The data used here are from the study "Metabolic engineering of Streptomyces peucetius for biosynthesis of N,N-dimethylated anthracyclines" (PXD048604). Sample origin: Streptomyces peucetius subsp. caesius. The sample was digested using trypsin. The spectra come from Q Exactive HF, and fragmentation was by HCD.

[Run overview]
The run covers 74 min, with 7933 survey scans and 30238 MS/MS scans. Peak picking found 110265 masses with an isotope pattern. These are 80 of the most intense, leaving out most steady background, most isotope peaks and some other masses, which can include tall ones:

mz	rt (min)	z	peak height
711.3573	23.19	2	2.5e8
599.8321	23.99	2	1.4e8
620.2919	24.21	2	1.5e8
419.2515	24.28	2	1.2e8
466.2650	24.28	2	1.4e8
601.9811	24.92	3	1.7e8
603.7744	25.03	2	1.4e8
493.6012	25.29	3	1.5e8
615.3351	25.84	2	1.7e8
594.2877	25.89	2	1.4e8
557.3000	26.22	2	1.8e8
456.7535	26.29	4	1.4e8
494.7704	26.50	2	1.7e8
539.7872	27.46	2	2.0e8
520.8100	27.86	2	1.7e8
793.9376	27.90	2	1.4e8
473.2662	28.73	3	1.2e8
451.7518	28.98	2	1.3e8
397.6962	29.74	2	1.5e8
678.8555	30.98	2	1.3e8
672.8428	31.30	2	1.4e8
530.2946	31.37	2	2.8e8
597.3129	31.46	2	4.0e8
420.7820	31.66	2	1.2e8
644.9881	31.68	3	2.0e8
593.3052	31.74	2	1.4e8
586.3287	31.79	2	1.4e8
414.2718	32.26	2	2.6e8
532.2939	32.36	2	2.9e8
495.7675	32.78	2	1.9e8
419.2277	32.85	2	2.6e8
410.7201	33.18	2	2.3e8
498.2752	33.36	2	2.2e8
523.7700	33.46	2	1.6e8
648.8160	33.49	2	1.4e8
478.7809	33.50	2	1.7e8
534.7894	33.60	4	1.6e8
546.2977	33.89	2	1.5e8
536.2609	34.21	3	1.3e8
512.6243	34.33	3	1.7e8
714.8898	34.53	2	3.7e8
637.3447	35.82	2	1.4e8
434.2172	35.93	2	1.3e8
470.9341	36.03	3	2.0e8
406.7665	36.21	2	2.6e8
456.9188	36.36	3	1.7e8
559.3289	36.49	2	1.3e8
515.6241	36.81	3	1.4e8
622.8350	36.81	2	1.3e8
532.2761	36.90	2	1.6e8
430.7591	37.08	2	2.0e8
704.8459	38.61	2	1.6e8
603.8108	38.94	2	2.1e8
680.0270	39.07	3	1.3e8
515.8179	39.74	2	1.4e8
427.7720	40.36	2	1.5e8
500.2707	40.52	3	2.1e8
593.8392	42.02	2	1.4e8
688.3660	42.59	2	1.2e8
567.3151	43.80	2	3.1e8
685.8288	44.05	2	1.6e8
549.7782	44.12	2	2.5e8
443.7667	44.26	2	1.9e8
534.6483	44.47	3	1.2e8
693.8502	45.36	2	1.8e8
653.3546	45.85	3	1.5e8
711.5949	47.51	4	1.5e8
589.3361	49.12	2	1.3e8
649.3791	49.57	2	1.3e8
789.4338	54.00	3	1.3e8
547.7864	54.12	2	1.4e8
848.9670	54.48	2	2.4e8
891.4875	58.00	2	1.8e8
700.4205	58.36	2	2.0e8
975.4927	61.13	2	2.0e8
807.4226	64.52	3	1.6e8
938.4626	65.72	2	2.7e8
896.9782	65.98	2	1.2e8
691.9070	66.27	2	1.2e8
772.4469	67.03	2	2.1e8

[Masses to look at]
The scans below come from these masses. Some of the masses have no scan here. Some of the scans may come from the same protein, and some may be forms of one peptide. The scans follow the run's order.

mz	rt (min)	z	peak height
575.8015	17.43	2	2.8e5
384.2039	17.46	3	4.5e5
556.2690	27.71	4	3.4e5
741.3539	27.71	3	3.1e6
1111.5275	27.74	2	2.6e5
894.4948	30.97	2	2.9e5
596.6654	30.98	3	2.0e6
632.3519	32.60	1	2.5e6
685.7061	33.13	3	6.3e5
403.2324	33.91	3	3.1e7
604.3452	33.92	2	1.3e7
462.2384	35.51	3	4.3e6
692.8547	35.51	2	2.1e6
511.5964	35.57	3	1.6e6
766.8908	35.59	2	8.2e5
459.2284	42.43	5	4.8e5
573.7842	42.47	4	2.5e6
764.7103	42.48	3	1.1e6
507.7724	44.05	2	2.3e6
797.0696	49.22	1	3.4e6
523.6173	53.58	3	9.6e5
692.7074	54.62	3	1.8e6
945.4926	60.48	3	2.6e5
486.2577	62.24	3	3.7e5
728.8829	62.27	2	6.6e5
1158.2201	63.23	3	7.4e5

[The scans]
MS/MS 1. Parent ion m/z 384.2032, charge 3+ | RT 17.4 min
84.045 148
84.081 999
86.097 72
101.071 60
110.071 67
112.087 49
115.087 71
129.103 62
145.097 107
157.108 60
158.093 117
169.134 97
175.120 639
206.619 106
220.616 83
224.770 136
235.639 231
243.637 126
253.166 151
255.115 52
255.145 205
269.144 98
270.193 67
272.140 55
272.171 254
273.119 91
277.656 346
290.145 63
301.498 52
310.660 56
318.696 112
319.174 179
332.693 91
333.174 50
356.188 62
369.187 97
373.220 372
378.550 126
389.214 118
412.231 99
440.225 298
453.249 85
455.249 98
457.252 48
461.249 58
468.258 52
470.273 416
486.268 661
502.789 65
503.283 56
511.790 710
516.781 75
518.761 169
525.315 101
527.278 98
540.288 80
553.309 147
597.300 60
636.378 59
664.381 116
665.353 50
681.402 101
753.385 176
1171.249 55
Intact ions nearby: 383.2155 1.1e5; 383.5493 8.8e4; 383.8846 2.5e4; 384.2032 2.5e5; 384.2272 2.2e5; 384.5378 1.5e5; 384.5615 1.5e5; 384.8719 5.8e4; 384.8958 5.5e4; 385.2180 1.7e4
Fragment annotation: 175.120 (y1 +R) | 290.145 (y2 +D) | 389.214 (y3 +V) | 486.268 (y4 +P) | 243.637 (y4++) | 356.188 (y6++ +PQ) | 527.278 (y9++ +DRA) | 369.187 (b3 +PDR) | 440.225 (b4 +A) | 220.616 (b4++) | 269.144 (b5++ +P) | 333.174 (b6++ +Q) | 157.108 (y1-H2O) | 158.093 (y1-NH3) | 272.140 (y2-H2O) | 273.119 (y2-NH3) | 468.258 (y4-H2O) | 597.300 (y5-NH3) | 461.249 (y8-NH3++) | 518.761 (y9-NH3++) | 412.231 (a4) | 84.045 (imm(Q-NH3)) | 101.071 (imm(Q)) | 112.087 (imm(R-NH3))
Peptide matches:
  PDRAPQPVDR - confident, 99%
Source protein: Acyl-CoA dehydrogenase family protein (OGH68_05850, A0ABY6I230)
Another precursor seems to contribute: KLRPGEPPTR, 3+, precursor 384.23. Ions: 373.220 (y3) | 470.273 (y4) | 681.402 (b6) | 753.385 (y7)

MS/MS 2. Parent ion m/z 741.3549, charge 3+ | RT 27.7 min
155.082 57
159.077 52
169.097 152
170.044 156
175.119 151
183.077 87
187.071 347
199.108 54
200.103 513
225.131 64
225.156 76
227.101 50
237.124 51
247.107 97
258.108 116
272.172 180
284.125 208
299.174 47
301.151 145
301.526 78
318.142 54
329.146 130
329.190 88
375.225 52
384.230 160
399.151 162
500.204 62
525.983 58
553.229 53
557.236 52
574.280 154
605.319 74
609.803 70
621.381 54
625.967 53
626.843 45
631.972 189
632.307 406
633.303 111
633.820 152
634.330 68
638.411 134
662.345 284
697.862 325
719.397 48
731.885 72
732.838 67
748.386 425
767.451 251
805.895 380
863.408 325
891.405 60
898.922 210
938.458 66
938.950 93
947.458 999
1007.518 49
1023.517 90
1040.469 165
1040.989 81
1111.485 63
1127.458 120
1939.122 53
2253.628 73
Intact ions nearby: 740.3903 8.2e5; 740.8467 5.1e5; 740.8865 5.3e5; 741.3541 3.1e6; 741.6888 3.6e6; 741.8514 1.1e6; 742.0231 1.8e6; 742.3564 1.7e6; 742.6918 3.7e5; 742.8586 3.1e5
Fragment annotation: 175.119 (y1 +R) | 272.172 (y2 +P) | 638.411 (y5 +PLR) | 767.451 (y6 +E) | 384.230 (y6++) | 605.319 (y12++) | 662.345 (y14++ +GG) | 697.862 (y15++ +A) | 748.386 (y16++ +T) | 805.895 (y17++ +D) | 863.408 (y18++ +D) | 898.922 (y19++ +A) | 947.458 (y20++ +P) | 200.103 (b3 +AAG) | 329.146 (b4 +E) | 1127.458 (b14) | 621.381 (y5-NH3) | 375.225 (y6-H2O++) | 1007.518 (y9-NH3) | 938.458 (y20-H2O++) | 938.950 (y20-NH3++) | 301.151 (a4) | 159.077 (int(GE-CO)) | 169.097 (int(PA)) | 187.071 (int(GE)) | 199.108 (int(EP-CO)) | 227.101 (int(EP)) | 258.108 (int(AGE)) | 284.125 (int(GEP)) | 399.151 (int(PADD))
Peptide matches:
  AAGEPADDTAGGGGAAADEPLRPR - confident, 99%

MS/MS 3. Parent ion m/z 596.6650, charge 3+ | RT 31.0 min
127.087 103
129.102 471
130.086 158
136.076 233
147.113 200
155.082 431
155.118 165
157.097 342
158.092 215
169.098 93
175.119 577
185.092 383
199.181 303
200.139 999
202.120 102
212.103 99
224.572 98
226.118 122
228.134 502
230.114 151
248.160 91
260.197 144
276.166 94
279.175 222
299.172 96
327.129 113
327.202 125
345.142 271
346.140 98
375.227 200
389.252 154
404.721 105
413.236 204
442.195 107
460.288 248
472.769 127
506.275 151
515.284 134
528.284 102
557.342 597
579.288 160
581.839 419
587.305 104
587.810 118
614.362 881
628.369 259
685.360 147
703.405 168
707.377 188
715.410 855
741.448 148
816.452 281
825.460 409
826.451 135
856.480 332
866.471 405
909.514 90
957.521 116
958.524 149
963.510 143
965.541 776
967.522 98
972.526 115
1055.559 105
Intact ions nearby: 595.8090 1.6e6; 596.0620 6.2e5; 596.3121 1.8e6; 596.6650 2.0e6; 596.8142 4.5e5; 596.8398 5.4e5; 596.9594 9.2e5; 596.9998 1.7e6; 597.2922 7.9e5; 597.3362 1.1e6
Fragment annotation: 175.119 (y1 +R) | 276.166 (y2 +T) | 389.252 (y3 +L) | 460.288 (y4 +A) | 557.342 (y5 +P) | 279.175 (y5++) | 614.362 (y6 +G) | 715.410 (y7 +T) | 816.452 (y8 +T) | 825.460 (b8) | 413.236 (b8++) | 972.526 (b9 +F) | 587.810 (b11++ +TT) | 158.092 (y1-NH3) | 299.172 (y6-NH3++) | 404.721 (b8-NH3++) | 1055.559 (b10-H2O) | 528.284 (b10-H2O++) | 212.103 (int(GTA-H2O)) | 226.118 (int(GPA)) | 230.114 (int(GTA)) | 345.142 (int(GTAD)) | 442.195 (int(PGTAD))
Peptide matches:
  KVRPGTADFTTGPALTR - confident, 99%

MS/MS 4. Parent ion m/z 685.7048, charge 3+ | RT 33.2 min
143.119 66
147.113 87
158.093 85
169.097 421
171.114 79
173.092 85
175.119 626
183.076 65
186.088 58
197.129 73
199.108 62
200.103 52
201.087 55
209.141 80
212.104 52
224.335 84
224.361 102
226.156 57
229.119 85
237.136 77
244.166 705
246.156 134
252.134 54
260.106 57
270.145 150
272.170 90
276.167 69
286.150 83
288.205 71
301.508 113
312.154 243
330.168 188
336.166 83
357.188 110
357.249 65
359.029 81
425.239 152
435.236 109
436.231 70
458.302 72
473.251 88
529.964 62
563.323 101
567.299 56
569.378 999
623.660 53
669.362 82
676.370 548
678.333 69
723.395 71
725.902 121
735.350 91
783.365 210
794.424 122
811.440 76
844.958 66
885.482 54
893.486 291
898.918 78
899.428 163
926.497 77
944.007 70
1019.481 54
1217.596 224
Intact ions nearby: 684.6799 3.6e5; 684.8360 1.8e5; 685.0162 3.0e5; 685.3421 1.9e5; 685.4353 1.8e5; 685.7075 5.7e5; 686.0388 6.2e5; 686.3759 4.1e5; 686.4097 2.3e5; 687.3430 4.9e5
Fragment annotation: 175.119 (y1 +R) | 288.205 (y2 +I) | 569.378 (y5 +PAL) | 563.323 (y10++) | 676.370 (y12++ +PE) | 725.902 (y13++ +V) | 844.958 (y15++ +TH) | 893.486 (y16++ +P) | 944.007 (y17++ +T) | 169.097 (b2 +PA) | 270.145 (b3 +T) | 158.093 (y1-NH3) | 252.134 (b3-H2O) | 735.350 (b14-NH3++) | 171.114 (int(TP-CO)) | 173.092 (int(AT)) | 197.129 (int(VP)) | 199.108 (int(TP)) | 209.141 (int(HV-CO)) | 237.136 (int(HV)) | 336.166 (int(PTH)) | 435.236 (int(PTHV))
Peptide matches:
  PATPTHVPEPSRTDPALIR - confident, 99%

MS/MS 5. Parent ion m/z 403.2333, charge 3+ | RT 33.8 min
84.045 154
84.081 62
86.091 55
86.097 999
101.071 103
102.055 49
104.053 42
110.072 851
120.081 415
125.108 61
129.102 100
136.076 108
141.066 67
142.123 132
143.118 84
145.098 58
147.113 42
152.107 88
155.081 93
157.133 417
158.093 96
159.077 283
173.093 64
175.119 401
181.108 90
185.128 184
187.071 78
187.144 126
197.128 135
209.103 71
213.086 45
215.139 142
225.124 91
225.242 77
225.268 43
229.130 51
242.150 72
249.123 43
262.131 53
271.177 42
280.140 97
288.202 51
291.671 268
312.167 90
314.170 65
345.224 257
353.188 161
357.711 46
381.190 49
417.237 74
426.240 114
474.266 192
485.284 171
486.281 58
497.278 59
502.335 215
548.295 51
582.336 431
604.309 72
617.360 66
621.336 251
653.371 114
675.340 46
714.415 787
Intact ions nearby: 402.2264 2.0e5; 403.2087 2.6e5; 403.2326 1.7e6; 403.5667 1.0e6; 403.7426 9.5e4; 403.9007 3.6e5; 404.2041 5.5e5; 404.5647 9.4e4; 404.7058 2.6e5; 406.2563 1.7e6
Fragment annotation: 175.119 (y1 +R) | 288.202 (y2 +L) | 502.335 (y4 +LT) | 617.360 (y5 +D) | 714.415 (y6 +P) | 357.711 (y6++) | 426.240 (y7++ +H) | 497.278 (y9++ +AA) | 215.139 (b2 +LT) | 158.093 (y1-NH3) | 271.177 (y2-NH3) | 417.237 (y7-H2O++) | 197.128 (b2-H2O) | 187.144 (a2) | 145.098 (int(TA-CO)) | 155.081 (int(TA-H2O)) | 173.093 (int(TA)) | 181.108 (int(AH-CO)) | 209.103 (int(AH)) | 213.086 (int(PD)) | 280.140 (int(AAH)) | 381.190 (int(TAAH)) | 86.097 (imm(L/I)) | 110.072 (imm(H))
Peptide matches:
  LTAAHPDLTLR - confident, 99%

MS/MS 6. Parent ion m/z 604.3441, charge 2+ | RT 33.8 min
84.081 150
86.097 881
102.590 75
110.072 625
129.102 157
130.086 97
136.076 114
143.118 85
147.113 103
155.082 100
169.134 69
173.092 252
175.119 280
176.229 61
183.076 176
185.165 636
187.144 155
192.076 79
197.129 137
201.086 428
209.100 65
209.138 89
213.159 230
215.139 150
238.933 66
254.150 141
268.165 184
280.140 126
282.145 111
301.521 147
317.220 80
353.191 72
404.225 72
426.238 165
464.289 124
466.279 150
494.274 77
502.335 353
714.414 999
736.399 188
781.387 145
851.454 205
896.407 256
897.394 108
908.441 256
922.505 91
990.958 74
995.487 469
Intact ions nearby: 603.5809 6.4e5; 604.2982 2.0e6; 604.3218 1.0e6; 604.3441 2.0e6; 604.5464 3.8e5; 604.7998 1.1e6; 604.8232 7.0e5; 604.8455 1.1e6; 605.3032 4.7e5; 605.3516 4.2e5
The same neutral mass as scan 5, in a different charge state and at about the same time. The peaks in common include that scan's b2, y1, y4, y6 and y7++.
Fragment annotation: 175.119 (y1 +R) | 502.335 (y4 +LTL) | 714.414 (y6 +PD) | 426.238 (y7++ +H) | 922.505 (y8 +A) | 215.139 (b2 +LT) | 494.274 (b5 +AAH) | 197.129 (b2-H2O) | 268.165 (b3-H2O) | 187.144 (a2) | 466.279 (a5) | 155.082 (int(TA-H2O)) | 173.092 (int(TA)) | 280.140 (int(AAH)) | 86.097 (imm(L/I)) | 110.072 (imm(H))
Peptide matches:
  LTAAHPDLTLR - confident, 99%

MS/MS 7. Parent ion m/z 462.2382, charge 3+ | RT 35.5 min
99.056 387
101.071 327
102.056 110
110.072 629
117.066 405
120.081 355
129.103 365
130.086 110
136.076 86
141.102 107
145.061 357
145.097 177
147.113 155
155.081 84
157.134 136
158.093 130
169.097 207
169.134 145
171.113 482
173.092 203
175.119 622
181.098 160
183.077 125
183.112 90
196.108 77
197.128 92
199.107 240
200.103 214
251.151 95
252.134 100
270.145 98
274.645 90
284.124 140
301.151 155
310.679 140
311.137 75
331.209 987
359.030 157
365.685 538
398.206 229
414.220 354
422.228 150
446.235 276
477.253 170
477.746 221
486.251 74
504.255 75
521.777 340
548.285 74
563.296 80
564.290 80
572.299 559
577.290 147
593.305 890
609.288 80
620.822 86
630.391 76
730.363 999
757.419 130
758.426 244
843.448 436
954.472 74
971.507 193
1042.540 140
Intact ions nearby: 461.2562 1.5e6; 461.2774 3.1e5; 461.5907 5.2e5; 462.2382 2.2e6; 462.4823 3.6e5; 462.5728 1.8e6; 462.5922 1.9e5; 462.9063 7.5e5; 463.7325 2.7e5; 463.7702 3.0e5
Fragment annotation: 175.119 (y1 +R) | 331.209 (y3 +GV) | 446.235 (y4 +D) | 593.305 (y5 +F) | 730.363 (y6 +H) | 365.685 (y6++) | 843.448 (y7 +L) | 422.228 (y7++) | 971.507 (y8 +Q) | 1042.540 (y9 +A) | 521.777 (y9++) | 572.299 (y10++ +T) | 620.822 (y11++ +P) | 414.220 (y11+++) | 145.061 (b2 +GS) | 158.093 (y1-NH3) | 954.472 (y8-NH3) | 477.253 (y8-H2O++) | 477.746 (y8-NH3++) | 563.296 (y10-H2O++) | 117.066 (a2) | 145.097 (int(TA-CO)) | 155.081 (int(TA-H2O)) | 171.113 (int(PT-CO)) | 173.092 (int(TA)) | 181.098 (int(PT-H2O)) | 199.107 (int(PT)) | 200.103 (int(AQ)) | 251.151 (int(LH)) | 252.134 (int(PTA-H2O)) | 270.145 (int(PTA)) | 301.151 (int(TAQ)) | 398.206 (int(PTAQ)) | 101.071 (imm(Q)) | 110.072 (imm(H)) | 120.081 (imm(F))
Peptide matches:
  GSPTAQLHFDGVR - confident, 99%
Source protein: Acyl-CoA dehydrogenase family protein (OGH68_05850, A0ABY6I230)

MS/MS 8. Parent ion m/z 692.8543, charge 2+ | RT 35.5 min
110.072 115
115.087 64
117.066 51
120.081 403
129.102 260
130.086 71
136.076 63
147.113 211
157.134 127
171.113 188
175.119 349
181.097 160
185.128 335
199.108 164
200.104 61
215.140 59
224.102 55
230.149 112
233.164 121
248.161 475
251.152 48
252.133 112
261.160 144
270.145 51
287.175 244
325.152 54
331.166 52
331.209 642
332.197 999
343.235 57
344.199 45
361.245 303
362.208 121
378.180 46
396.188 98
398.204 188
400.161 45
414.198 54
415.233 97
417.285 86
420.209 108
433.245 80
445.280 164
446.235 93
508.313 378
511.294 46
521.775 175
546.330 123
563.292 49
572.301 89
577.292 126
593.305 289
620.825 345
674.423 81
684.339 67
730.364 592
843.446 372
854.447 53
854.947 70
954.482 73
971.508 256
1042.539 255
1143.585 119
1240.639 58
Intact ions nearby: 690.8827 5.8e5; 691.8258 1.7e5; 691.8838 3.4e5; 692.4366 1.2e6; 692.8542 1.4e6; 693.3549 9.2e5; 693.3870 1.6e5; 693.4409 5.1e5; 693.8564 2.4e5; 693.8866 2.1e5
Same neutral mass as scan 7, at another charge and at about the same time. The peaks in common include scan 7's y5, y6, y7, y8, y9, y9++, y10++ and y11++.
Fragment annotation: 175.119 (y1 +R) | 331.209 (y3 +GV) | 446.235 (y4 +D) | 593.305 (y5 +F) | 730.364 (y6 +H) | 843.446 (y7 +L) | 971.508 (y8 +Q) | 1042.539 (y9 +A) | 521.775 (y9++) | 1143.585 (y10 +T) | 572.301 (y10++) | 1240.639 (y11 +P) | 620.825 (y11++) | 414.198 (b5) | 954.482 (y8-NH3) | 563.292 (y10-H2O++) | 224.102 (b3-H2O) | 325.152 (b4-H2O) | 396.188 (b5-H2O) | 117.066 (a2) | 684.339 (precursor-NH3++) | 171.113 (int(PT-CO)) | 181.097 (int(PT-H2O)) | 199.108 (int(PT)) | 200.104 (int(AQ)) | 251.152 (int(LH)) | 252.133 (int(PTA-H2O)) | 270.145 (int(PTA)) | 398.204 (int(PTAQ)) | 400.161 (int(HFD)) | 110.072 (imm(H)) | 120.081 (imm(F))
Peptide matches:
  GSPTAQLHFDGVR - confident, 99%
Source protein: Acyl-CoA dehydrogenase family protein (OGH68_05850, A0ABY6I230)

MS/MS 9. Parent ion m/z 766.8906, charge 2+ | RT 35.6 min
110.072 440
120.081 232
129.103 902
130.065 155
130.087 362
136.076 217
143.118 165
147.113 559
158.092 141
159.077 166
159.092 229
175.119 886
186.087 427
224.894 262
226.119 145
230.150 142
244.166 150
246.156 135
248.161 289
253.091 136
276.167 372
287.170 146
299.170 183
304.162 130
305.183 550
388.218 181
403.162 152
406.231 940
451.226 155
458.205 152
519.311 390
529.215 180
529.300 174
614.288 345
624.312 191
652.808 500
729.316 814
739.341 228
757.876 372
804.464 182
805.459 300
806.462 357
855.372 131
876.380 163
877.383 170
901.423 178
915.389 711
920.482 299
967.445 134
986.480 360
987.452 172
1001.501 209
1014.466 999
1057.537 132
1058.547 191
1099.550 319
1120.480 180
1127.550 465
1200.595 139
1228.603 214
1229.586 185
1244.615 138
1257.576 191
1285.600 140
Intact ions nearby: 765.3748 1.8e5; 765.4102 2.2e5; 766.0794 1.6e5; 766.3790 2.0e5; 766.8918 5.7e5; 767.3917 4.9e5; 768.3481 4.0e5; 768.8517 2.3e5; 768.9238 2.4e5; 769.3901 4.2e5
Fragment annotation: 147.113 (y1 +K) | 248.161 (y2 +T) | 305.183 (y3 +G) | 406.231 (y4 +T) | 519.311 (y5 +I) | 804.464 (y7 +WV) | 614.288 (b6) | 729.316 (b7 +D) | 915.389 (b8 +W) | 458.205 (b8++) | 1014.466 (b9 +V) | 1127.550 (b10 +I) | 1228.603 (b11 +T) | 1285.600 (b12 +G) | 129.103 (y1-H2O) | 130.087 (y1-NH3) | 230.150 (y2-H2O) | 287.170 (y3-H2O) | 388.218 (y4-H2O) | 143.118 (a2) | 1099.550 (a10) | 1200.595 (a11) | 757.876 (precursor-H2O++) | 159.077 (int(TG)) | 159.092 (imm(W))
Peptide matches:
  AVRDGDDWVITGTK - confident, 99%
Source protein: Acyl-CoA dehydrogenase family protein (OGH68_05850, A0ABY6I230)

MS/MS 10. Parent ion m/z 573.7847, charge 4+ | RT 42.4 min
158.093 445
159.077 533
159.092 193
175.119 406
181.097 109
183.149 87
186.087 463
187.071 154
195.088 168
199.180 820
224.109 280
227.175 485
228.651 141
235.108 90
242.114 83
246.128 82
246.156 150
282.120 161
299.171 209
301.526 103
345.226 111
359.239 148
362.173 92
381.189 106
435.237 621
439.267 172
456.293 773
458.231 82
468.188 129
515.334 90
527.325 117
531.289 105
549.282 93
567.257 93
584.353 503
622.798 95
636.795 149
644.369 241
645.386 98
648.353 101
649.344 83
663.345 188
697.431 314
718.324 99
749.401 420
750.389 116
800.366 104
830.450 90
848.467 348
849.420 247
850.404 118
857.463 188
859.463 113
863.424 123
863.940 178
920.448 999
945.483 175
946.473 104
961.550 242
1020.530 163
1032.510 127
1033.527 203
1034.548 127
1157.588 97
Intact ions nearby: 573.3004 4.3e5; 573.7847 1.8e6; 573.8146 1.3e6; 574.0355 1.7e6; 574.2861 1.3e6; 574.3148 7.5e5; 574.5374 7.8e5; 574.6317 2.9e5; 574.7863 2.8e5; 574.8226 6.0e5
Fragment annotation: 175.119 (y1 +R) | 246.156 (y2 +A) | 359.239 (y3 +L) | 456.293 (y4 +P) | 228.651 (y4++) | 527.325 (y5 +A) | 584.353 (y6 +G) | 697.431 (y7 +L) | 857.463 (y8 +C[Carbamidomethyl]) | 1020.530 (y9 +Y) | 1157.588 (y10 +H) | 863.424 (y16++) | 187.071 (b2 +DA) | 468.188 (b5 +SGH) | 567.257 (b6 +V) | 636.795 (b13++) | 718.324 (b14++ +Y) | 158.093 (y1-NH3) | 439.267 (y4-NH3) | 159.077 (a2) | 282.120 (int(SGH)) | 381.189 (int(SGHV))
Peptide matches:
  DASGHVGFGHGIHYC[Carbamidomethyl]LGAPLAR - confident, 99%
Another precursor seems to contribute: ILAGELDPYR, 2+, precursor 573.81. Ions: 227.175 (b2) | 435.237 (y3) | 663.345 (y5) | 920.448 (y8) | 1033.527 (y9)

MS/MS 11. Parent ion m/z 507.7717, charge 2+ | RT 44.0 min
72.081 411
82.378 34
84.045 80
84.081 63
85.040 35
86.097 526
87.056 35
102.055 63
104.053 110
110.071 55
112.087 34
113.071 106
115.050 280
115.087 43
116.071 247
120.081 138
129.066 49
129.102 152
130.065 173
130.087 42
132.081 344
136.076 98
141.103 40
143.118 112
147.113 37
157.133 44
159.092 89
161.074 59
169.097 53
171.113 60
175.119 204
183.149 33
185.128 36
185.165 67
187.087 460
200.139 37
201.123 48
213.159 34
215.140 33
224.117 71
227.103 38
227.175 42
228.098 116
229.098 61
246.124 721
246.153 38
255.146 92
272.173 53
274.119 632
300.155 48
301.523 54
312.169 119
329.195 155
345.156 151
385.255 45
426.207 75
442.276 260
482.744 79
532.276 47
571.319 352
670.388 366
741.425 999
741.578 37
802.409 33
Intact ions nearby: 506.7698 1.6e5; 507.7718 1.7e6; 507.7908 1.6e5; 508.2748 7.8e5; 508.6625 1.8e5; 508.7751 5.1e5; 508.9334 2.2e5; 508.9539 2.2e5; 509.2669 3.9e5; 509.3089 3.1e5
Fragment annotation: 175.119 (y1 +R) | 272.173 (y2 +P) | 329.195 (y3 +G) | 442.276 (y4 +L) | 571.319 (y5 +E) | 670.388 (y6 +V) | 741.425 (y7 +A) | 274.119 (b2 +SW) | 345.156 (b3 +A) | 255.146 (y2-NH3) | 312.169 (y3-NH3) | 246.124 (a2) | 143.118 (int(AV-CO)) | 171.113 (int(AV)) | 300.155 (int(AVE)) | 72.081 (imm(V)) | 84.045 (imm(E-H2O)) | 86.097 (imm(L/I)) | 102.055 (imm(E)) | 112.087 (imm(R-NH3)) | 159.092 (imm(W))
Peptide matches:
  SWAVELGPR - confident, 99%
Source protein: Daunorubicin-doxorubicin polyketide synthase (dnrH, Q54810)

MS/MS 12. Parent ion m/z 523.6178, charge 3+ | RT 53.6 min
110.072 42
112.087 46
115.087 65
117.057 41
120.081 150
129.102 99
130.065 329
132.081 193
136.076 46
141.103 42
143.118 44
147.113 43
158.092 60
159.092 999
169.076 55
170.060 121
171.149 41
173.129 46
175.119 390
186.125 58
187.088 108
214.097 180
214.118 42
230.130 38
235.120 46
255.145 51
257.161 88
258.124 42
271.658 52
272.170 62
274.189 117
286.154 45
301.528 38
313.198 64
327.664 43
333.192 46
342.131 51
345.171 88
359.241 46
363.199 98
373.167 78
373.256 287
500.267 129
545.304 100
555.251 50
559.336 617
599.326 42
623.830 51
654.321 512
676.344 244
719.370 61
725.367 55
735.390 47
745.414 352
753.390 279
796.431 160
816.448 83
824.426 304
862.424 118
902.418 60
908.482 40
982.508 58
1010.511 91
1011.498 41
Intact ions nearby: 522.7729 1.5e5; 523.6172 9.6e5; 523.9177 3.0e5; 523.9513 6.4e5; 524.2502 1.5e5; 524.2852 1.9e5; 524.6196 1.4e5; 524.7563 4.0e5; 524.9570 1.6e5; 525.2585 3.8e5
Fragment annotation: 175.119 (y1 +R) | 274.189 (y2 +V) | 373.256 (y3 +V) | 559.336 (y4 +W) | 745.414 (y5 +W) | 816.448 (y6 +A) | 735.390 (y12++) | 313.198 (b3 +VGR) | 654.321 (b6 +PED) | 327.664 (b6++) | 753.390 (b7 +V) | 824.426 (b8 +A) | 1010.511 (b9 +W) | 158.092 (y1-NH3) | 257.161 (y2-NH3) | 271.658 (y4-NH3++) | 129.102 (a2) | 796.431 (a8) | 982.508 (a9) | 230.130 (int(AW-CO)) | 258.124 (int(AW)) | 286.154 (int(WV)) | 342.131 (int(PED)) | 345.171 (int(WW-CO)) | 373.167 (int(WW)) | 112.087 (imm(R-NH3)) | 159.092 (imm(W))
Peptide matches:
  VGRPEDVAWWVVR - confident, 99%
Source protein: Daunorubicin-doxorubicin polyketide synthase (dnrH, Q54810)

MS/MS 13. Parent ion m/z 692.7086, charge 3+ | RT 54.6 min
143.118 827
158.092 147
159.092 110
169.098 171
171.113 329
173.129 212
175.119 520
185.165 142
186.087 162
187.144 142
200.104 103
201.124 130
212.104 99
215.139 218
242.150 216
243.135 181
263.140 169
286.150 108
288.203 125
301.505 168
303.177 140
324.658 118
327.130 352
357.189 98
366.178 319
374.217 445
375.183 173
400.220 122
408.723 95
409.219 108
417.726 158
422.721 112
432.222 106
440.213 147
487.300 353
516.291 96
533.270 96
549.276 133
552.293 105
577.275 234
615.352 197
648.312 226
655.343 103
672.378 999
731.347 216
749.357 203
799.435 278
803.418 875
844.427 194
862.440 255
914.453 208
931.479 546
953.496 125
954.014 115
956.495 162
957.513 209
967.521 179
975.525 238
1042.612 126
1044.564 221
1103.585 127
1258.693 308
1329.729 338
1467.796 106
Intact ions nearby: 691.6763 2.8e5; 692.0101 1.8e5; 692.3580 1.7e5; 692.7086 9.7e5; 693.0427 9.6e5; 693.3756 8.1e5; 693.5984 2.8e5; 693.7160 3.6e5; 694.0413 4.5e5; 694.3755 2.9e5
Fragment annotation: 175.119 (y1 +R) | 303.177 (y2 +Q) | 374.217 (y3 +A) | 487.300 (y4 +L) | 615.352 (y5 +Q) | 672.378 (y6 +G) | 803.418 (y7 +M) | 931.479 (y8 +Q) | 1044.564 (y9 +L) | 1258.693 (y11 +TI) | 1329.729 (y12 +A) | 953.496 (y17++) | 171.113 (b2 +AV) | 158.092 (y1-NH3) | 286.150 (y2-NH3) | 357.189 (y3-NH3) | 914.453 (y8-NH3) | 143.118 (a2) | 186.087 (int(GQ)) | 187.144 (int(TI-CO)) | 200.104 (int(AQ)) | 212.104 (int(PN)) | 215.139 (int(TI)) | 242.150 (int(LQ)) | 327.130 (int(PND)) | 366.178 (int(DLH)) | 440.213 (int(PNDL)) | 577.275 (int(PNDLH)) | 648.312 (int(PNDLHA))
Peptide matches:
  AVPNDLHATILQMGQLAQR - confident, 99%

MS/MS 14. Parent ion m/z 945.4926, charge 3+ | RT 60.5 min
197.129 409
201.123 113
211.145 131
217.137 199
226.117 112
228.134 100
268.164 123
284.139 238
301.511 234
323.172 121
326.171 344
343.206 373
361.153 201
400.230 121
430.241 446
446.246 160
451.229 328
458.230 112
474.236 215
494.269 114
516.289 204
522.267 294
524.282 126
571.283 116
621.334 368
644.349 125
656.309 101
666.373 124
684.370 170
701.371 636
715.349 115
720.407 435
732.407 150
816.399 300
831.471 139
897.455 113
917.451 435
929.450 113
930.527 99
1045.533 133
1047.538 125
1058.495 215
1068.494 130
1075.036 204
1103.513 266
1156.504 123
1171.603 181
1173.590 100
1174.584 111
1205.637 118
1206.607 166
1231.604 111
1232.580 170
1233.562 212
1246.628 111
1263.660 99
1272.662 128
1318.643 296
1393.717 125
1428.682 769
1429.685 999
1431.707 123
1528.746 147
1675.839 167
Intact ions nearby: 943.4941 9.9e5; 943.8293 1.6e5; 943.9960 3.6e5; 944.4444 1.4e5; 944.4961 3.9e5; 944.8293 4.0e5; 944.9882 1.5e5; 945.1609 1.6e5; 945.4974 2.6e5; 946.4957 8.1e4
Fragment annotation: 516.289 (y6) | 644.349 (y8 +GA) | 701.371 (y9 +G) | 816.399 (y10 +D) | 917.451 (y11 +T) | 1103.513 (y12 +W) | 1232.580 (y13 +E) | 1428.682 (y15 +PV) | 474.236 (b5) | 571.283 (b6 +P) | 684.370 (b7 +L) | 1205.637 (b13) | 1206.607 (y26-NH3++) | 666.373 (b7-H2O) | 217.137 (a2) | 446.246 (a5) | 226.117 (int(GAP)) | 228.134 (int(GAV)) | 323.172 (int(PPGA)) | 326.171 (int(PVE)) | 361.153 (int(MTGA)) | 451.229 (int(PPGAQ)) | 522.267 (int(PPGAQA)) | 524.282 (int(PGAQAV)) | 1429.685 (y15 isotope)
Peptide matches:
  IMTGAPLPPGAQAVVPVEWTDGGAGGGAVR at M+3 - fairly confident, 85%
  anything else - doubtful, 15%

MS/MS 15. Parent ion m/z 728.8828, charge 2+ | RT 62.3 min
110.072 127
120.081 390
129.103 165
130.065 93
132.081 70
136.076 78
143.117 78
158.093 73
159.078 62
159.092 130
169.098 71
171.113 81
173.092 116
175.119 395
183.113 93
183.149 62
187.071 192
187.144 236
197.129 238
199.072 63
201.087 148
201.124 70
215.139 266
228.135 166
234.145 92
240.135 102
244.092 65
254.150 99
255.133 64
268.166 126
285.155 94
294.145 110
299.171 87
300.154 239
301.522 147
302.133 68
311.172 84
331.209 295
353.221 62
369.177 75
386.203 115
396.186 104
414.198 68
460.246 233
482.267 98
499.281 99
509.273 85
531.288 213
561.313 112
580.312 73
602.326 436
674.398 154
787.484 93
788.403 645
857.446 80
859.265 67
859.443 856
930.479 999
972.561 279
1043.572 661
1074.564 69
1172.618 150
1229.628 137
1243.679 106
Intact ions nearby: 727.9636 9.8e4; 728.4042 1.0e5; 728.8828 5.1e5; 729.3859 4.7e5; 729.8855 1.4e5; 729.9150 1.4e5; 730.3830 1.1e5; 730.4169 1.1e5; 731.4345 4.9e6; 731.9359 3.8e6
Fragment annotation: 175.119 (y1 +R) | 331.209 (y3 +GV) | 531.288 (y5 +AE) | 602.326 (y6 +A) | 788.403 (y7 +W) | 859.443 (y8 +A) | 930.479 (y9 +A) | 1043.572 (y10 +L) | 1229.628 (y12 +GE) | 228.135 (b3 +GGL) | 285.155 (b4 +G) | 414.198 (b5 +E) | 158.093 (y1-NH3) | 396.186 (b5-H2O) | 509.273 (b6-H2O) | 580.312 (b7-H2O) | 386.203 (a5) | 143.117 (int(GL-CO)) | 159.078 (int(GE-CO)) | 171.113 (int(GL)) | 173.092 (int(AE-CO)) | 187.071 (int(GE)) | 201.087 (int(AE)) | 300.154 (int(LGE)) | 159.092 (imm(W))
Peptide matches:
  GGLGELAAWAAEGVR - confident, 99%
Another precursor seems to contribute: LTAEAGQLLSIWR, 2+, precursor 729.41. Ions: 215.139 (b2) | 561.313 (y4) | 674.398 (y5) | 787.484 (y6) | 972.561 (y8) | 1243.679 (y11)

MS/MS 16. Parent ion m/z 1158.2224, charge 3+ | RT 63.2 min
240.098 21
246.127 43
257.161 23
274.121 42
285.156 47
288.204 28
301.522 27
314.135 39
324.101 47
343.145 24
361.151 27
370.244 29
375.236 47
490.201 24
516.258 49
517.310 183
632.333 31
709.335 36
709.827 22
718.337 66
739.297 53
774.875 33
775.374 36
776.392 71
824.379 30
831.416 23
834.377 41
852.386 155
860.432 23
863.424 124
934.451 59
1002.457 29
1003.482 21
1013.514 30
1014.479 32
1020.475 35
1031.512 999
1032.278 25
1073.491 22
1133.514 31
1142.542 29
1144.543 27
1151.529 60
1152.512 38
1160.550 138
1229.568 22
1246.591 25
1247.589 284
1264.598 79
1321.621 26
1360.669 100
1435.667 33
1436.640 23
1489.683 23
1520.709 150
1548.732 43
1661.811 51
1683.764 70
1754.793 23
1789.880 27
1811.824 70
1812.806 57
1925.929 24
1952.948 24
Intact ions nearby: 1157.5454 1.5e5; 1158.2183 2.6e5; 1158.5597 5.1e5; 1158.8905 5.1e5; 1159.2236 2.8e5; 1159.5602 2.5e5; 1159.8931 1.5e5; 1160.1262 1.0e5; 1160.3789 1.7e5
Fragment annotation: 288.204 (y2 +LR) | 375.236 (y3 +S) | 517.310 (y5 +AA) | 632.333 (y6 +D) | 776.392 (y8 +GS) | 863.424 (y9 +S) | 934.451 (y10 +A) | 1031.512 (y11 +P) | 516.258 (y11++) | 1160.550 (y12 +E) | 1247.589 (y13 +S) | 1360.669 (y14 +L) | 1520.709 (y15 +C[Carbamidomethyl]) | 1683.764 (y16 +Y) | 1754.793 (y17 +A) | 1811.824 (y18 +G) | 739.297 (b6) | 852.386 (b7 +L) | 1020.475 (b9 +PA) | 1151.529 (b10 +M) | 1264.598 (b11 +L) | 1321.621 (b12 +G) | 1435.667 (b14 +GG) | 718.337 (b14++) | 1548.732 (b15 +L) | 774.875 (b15++) | 1661.811 (b16 +L) | 831.416 (b16++) | 1789.880 (b18 +GA) | 1952.948 (b19 +Y) | 1013.514 (y11-H2O) | 1014.479 (y11-NH3) | 1142.542 (y12-H2O) | 1229.568 (y13-H2O) | 240.098 (b2-H2O) | 361.151 (b6-H2O++) | 834.377 (b7-H2O) | 1002.457 (b9-H2O) | 1133.514 (b10-H2O) | 1246.591 (b11-H2O) | 709.335 (b14-H2O++) | 709.827 (b14-NH3++) | 246.127 (int(C[Carbamidomethyl]L-CO)) | 274.121 (int(C[Carbamidomethyl]L)) | 285.156 (int(LGGG)) | 314.135 (int(SEP)) | 324.101 (int(YC[Carbamidomethyl])) | 775.374 (b15++ isotope)
Peptide matches:
  EQQSEHLPAMLGGGLLGAYC[Carbamidomethyl]LSEPASGSDAASLR - confident, 99%
Source protein: Acyl-CoA dehydrogenase family protein (OGH68_05850, A0ABY6I230)

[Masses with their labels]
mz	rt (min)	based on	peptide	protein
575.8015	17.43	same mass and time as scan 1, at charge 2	PDRAPQPVDR	Acyl-CoA dehydrogenase family protein (A0ABY6I230)
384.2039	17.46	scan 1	PDRAPQPVDR	Acyl-CoA dehydrogenase family protein (A0ABY6I230)
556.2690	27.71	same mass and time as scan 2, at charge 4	AAGEPADDTAGGGGAAADEPLRPR	-
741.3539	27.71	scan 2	AAGEPADDTAGGGGAAADEPLRPR	-
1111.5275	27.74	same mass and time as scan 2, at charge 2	AAGEPADDTAGGGGAAADEPLRPR	-
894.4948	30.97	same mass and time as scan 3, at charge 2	KVRPGTADFTTGPALTR	-
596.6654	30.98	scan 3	KVRPGTADFTTGPALTR	-
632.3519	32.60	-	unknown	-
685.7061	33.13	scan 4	PATPTHVPEPSRTDPALIR	-
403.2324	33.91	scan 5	LTAAHPDLTLR	-
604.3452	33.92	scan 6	LTAAHPDLTLR	-
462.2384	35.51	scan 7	GSPTAQLHFDGVR	Acyl-CoA dehydrogenase family protein (A0ABY6I230)
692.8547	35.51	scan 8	GSPTAQLHFDGVR	Acyl-CoA dehydrogenase family protein (A0ABY6I230)
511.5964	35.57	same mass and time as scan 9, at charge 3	AVRDGDDWVITGTK	Acyl-CoA dehydrogenase family protein (A0ABY6I230)
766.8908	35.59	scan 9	AVRDGDDWVITGTK	Acyl-CoA dehydrogenase family protein (A0ABY6I230)
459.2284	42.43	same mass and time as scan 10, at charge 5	DASGHVGFGHGIHYC[Carbamidomethyl]LGAPLAR	-
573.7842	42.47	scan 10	DASGHVGFGHGIHYC[Carbamidomethyl]LGAPLAR	-
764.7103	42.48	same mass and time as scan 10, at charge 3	DASGHVGFGHGIHYC[Carbamidomethyl]LGAPLAR	-
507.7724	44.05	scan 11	SWAVELGPR	dnrH
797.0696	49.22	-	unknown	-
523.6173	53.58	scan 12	VGRPEDVAWWVVR	dnrH
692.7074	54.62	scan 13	AVPNDLHATILQMGQLAQR	-
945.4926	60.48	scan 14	IMTGAPLPPGAQAVVPVEWTDGGAGGGAVR at M+3	-
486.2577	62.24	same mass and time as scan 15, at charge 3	GGLGELAAWAAEGVR	-
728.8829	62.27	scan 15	GGLGELAAWAAEGVR	-
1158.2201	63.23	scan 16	EQQSEHLPAMLGGGLLGAYC[Carbamidomethyl]LSEPASGSDAASLR	Acyl-CoA dehydrogenase family protein (A0ABY6I230)

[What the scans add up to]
- Scans 1, 7, 8, 9 and 16: 4 peptides of Acyl-CoA dehydrogenase family protein (OGH68_05850, A0ABY6I230). These scans cover residues 2-11, 113-146, 149-162 and 213-225 of its 390 residues.
- Scans 11 and 12: 2 peptides of Daunorubicin-doxorubicin polyketide synthase (dnrH, Q54810). These scans cover residues 165-173 and 216-228 of its 251 residues.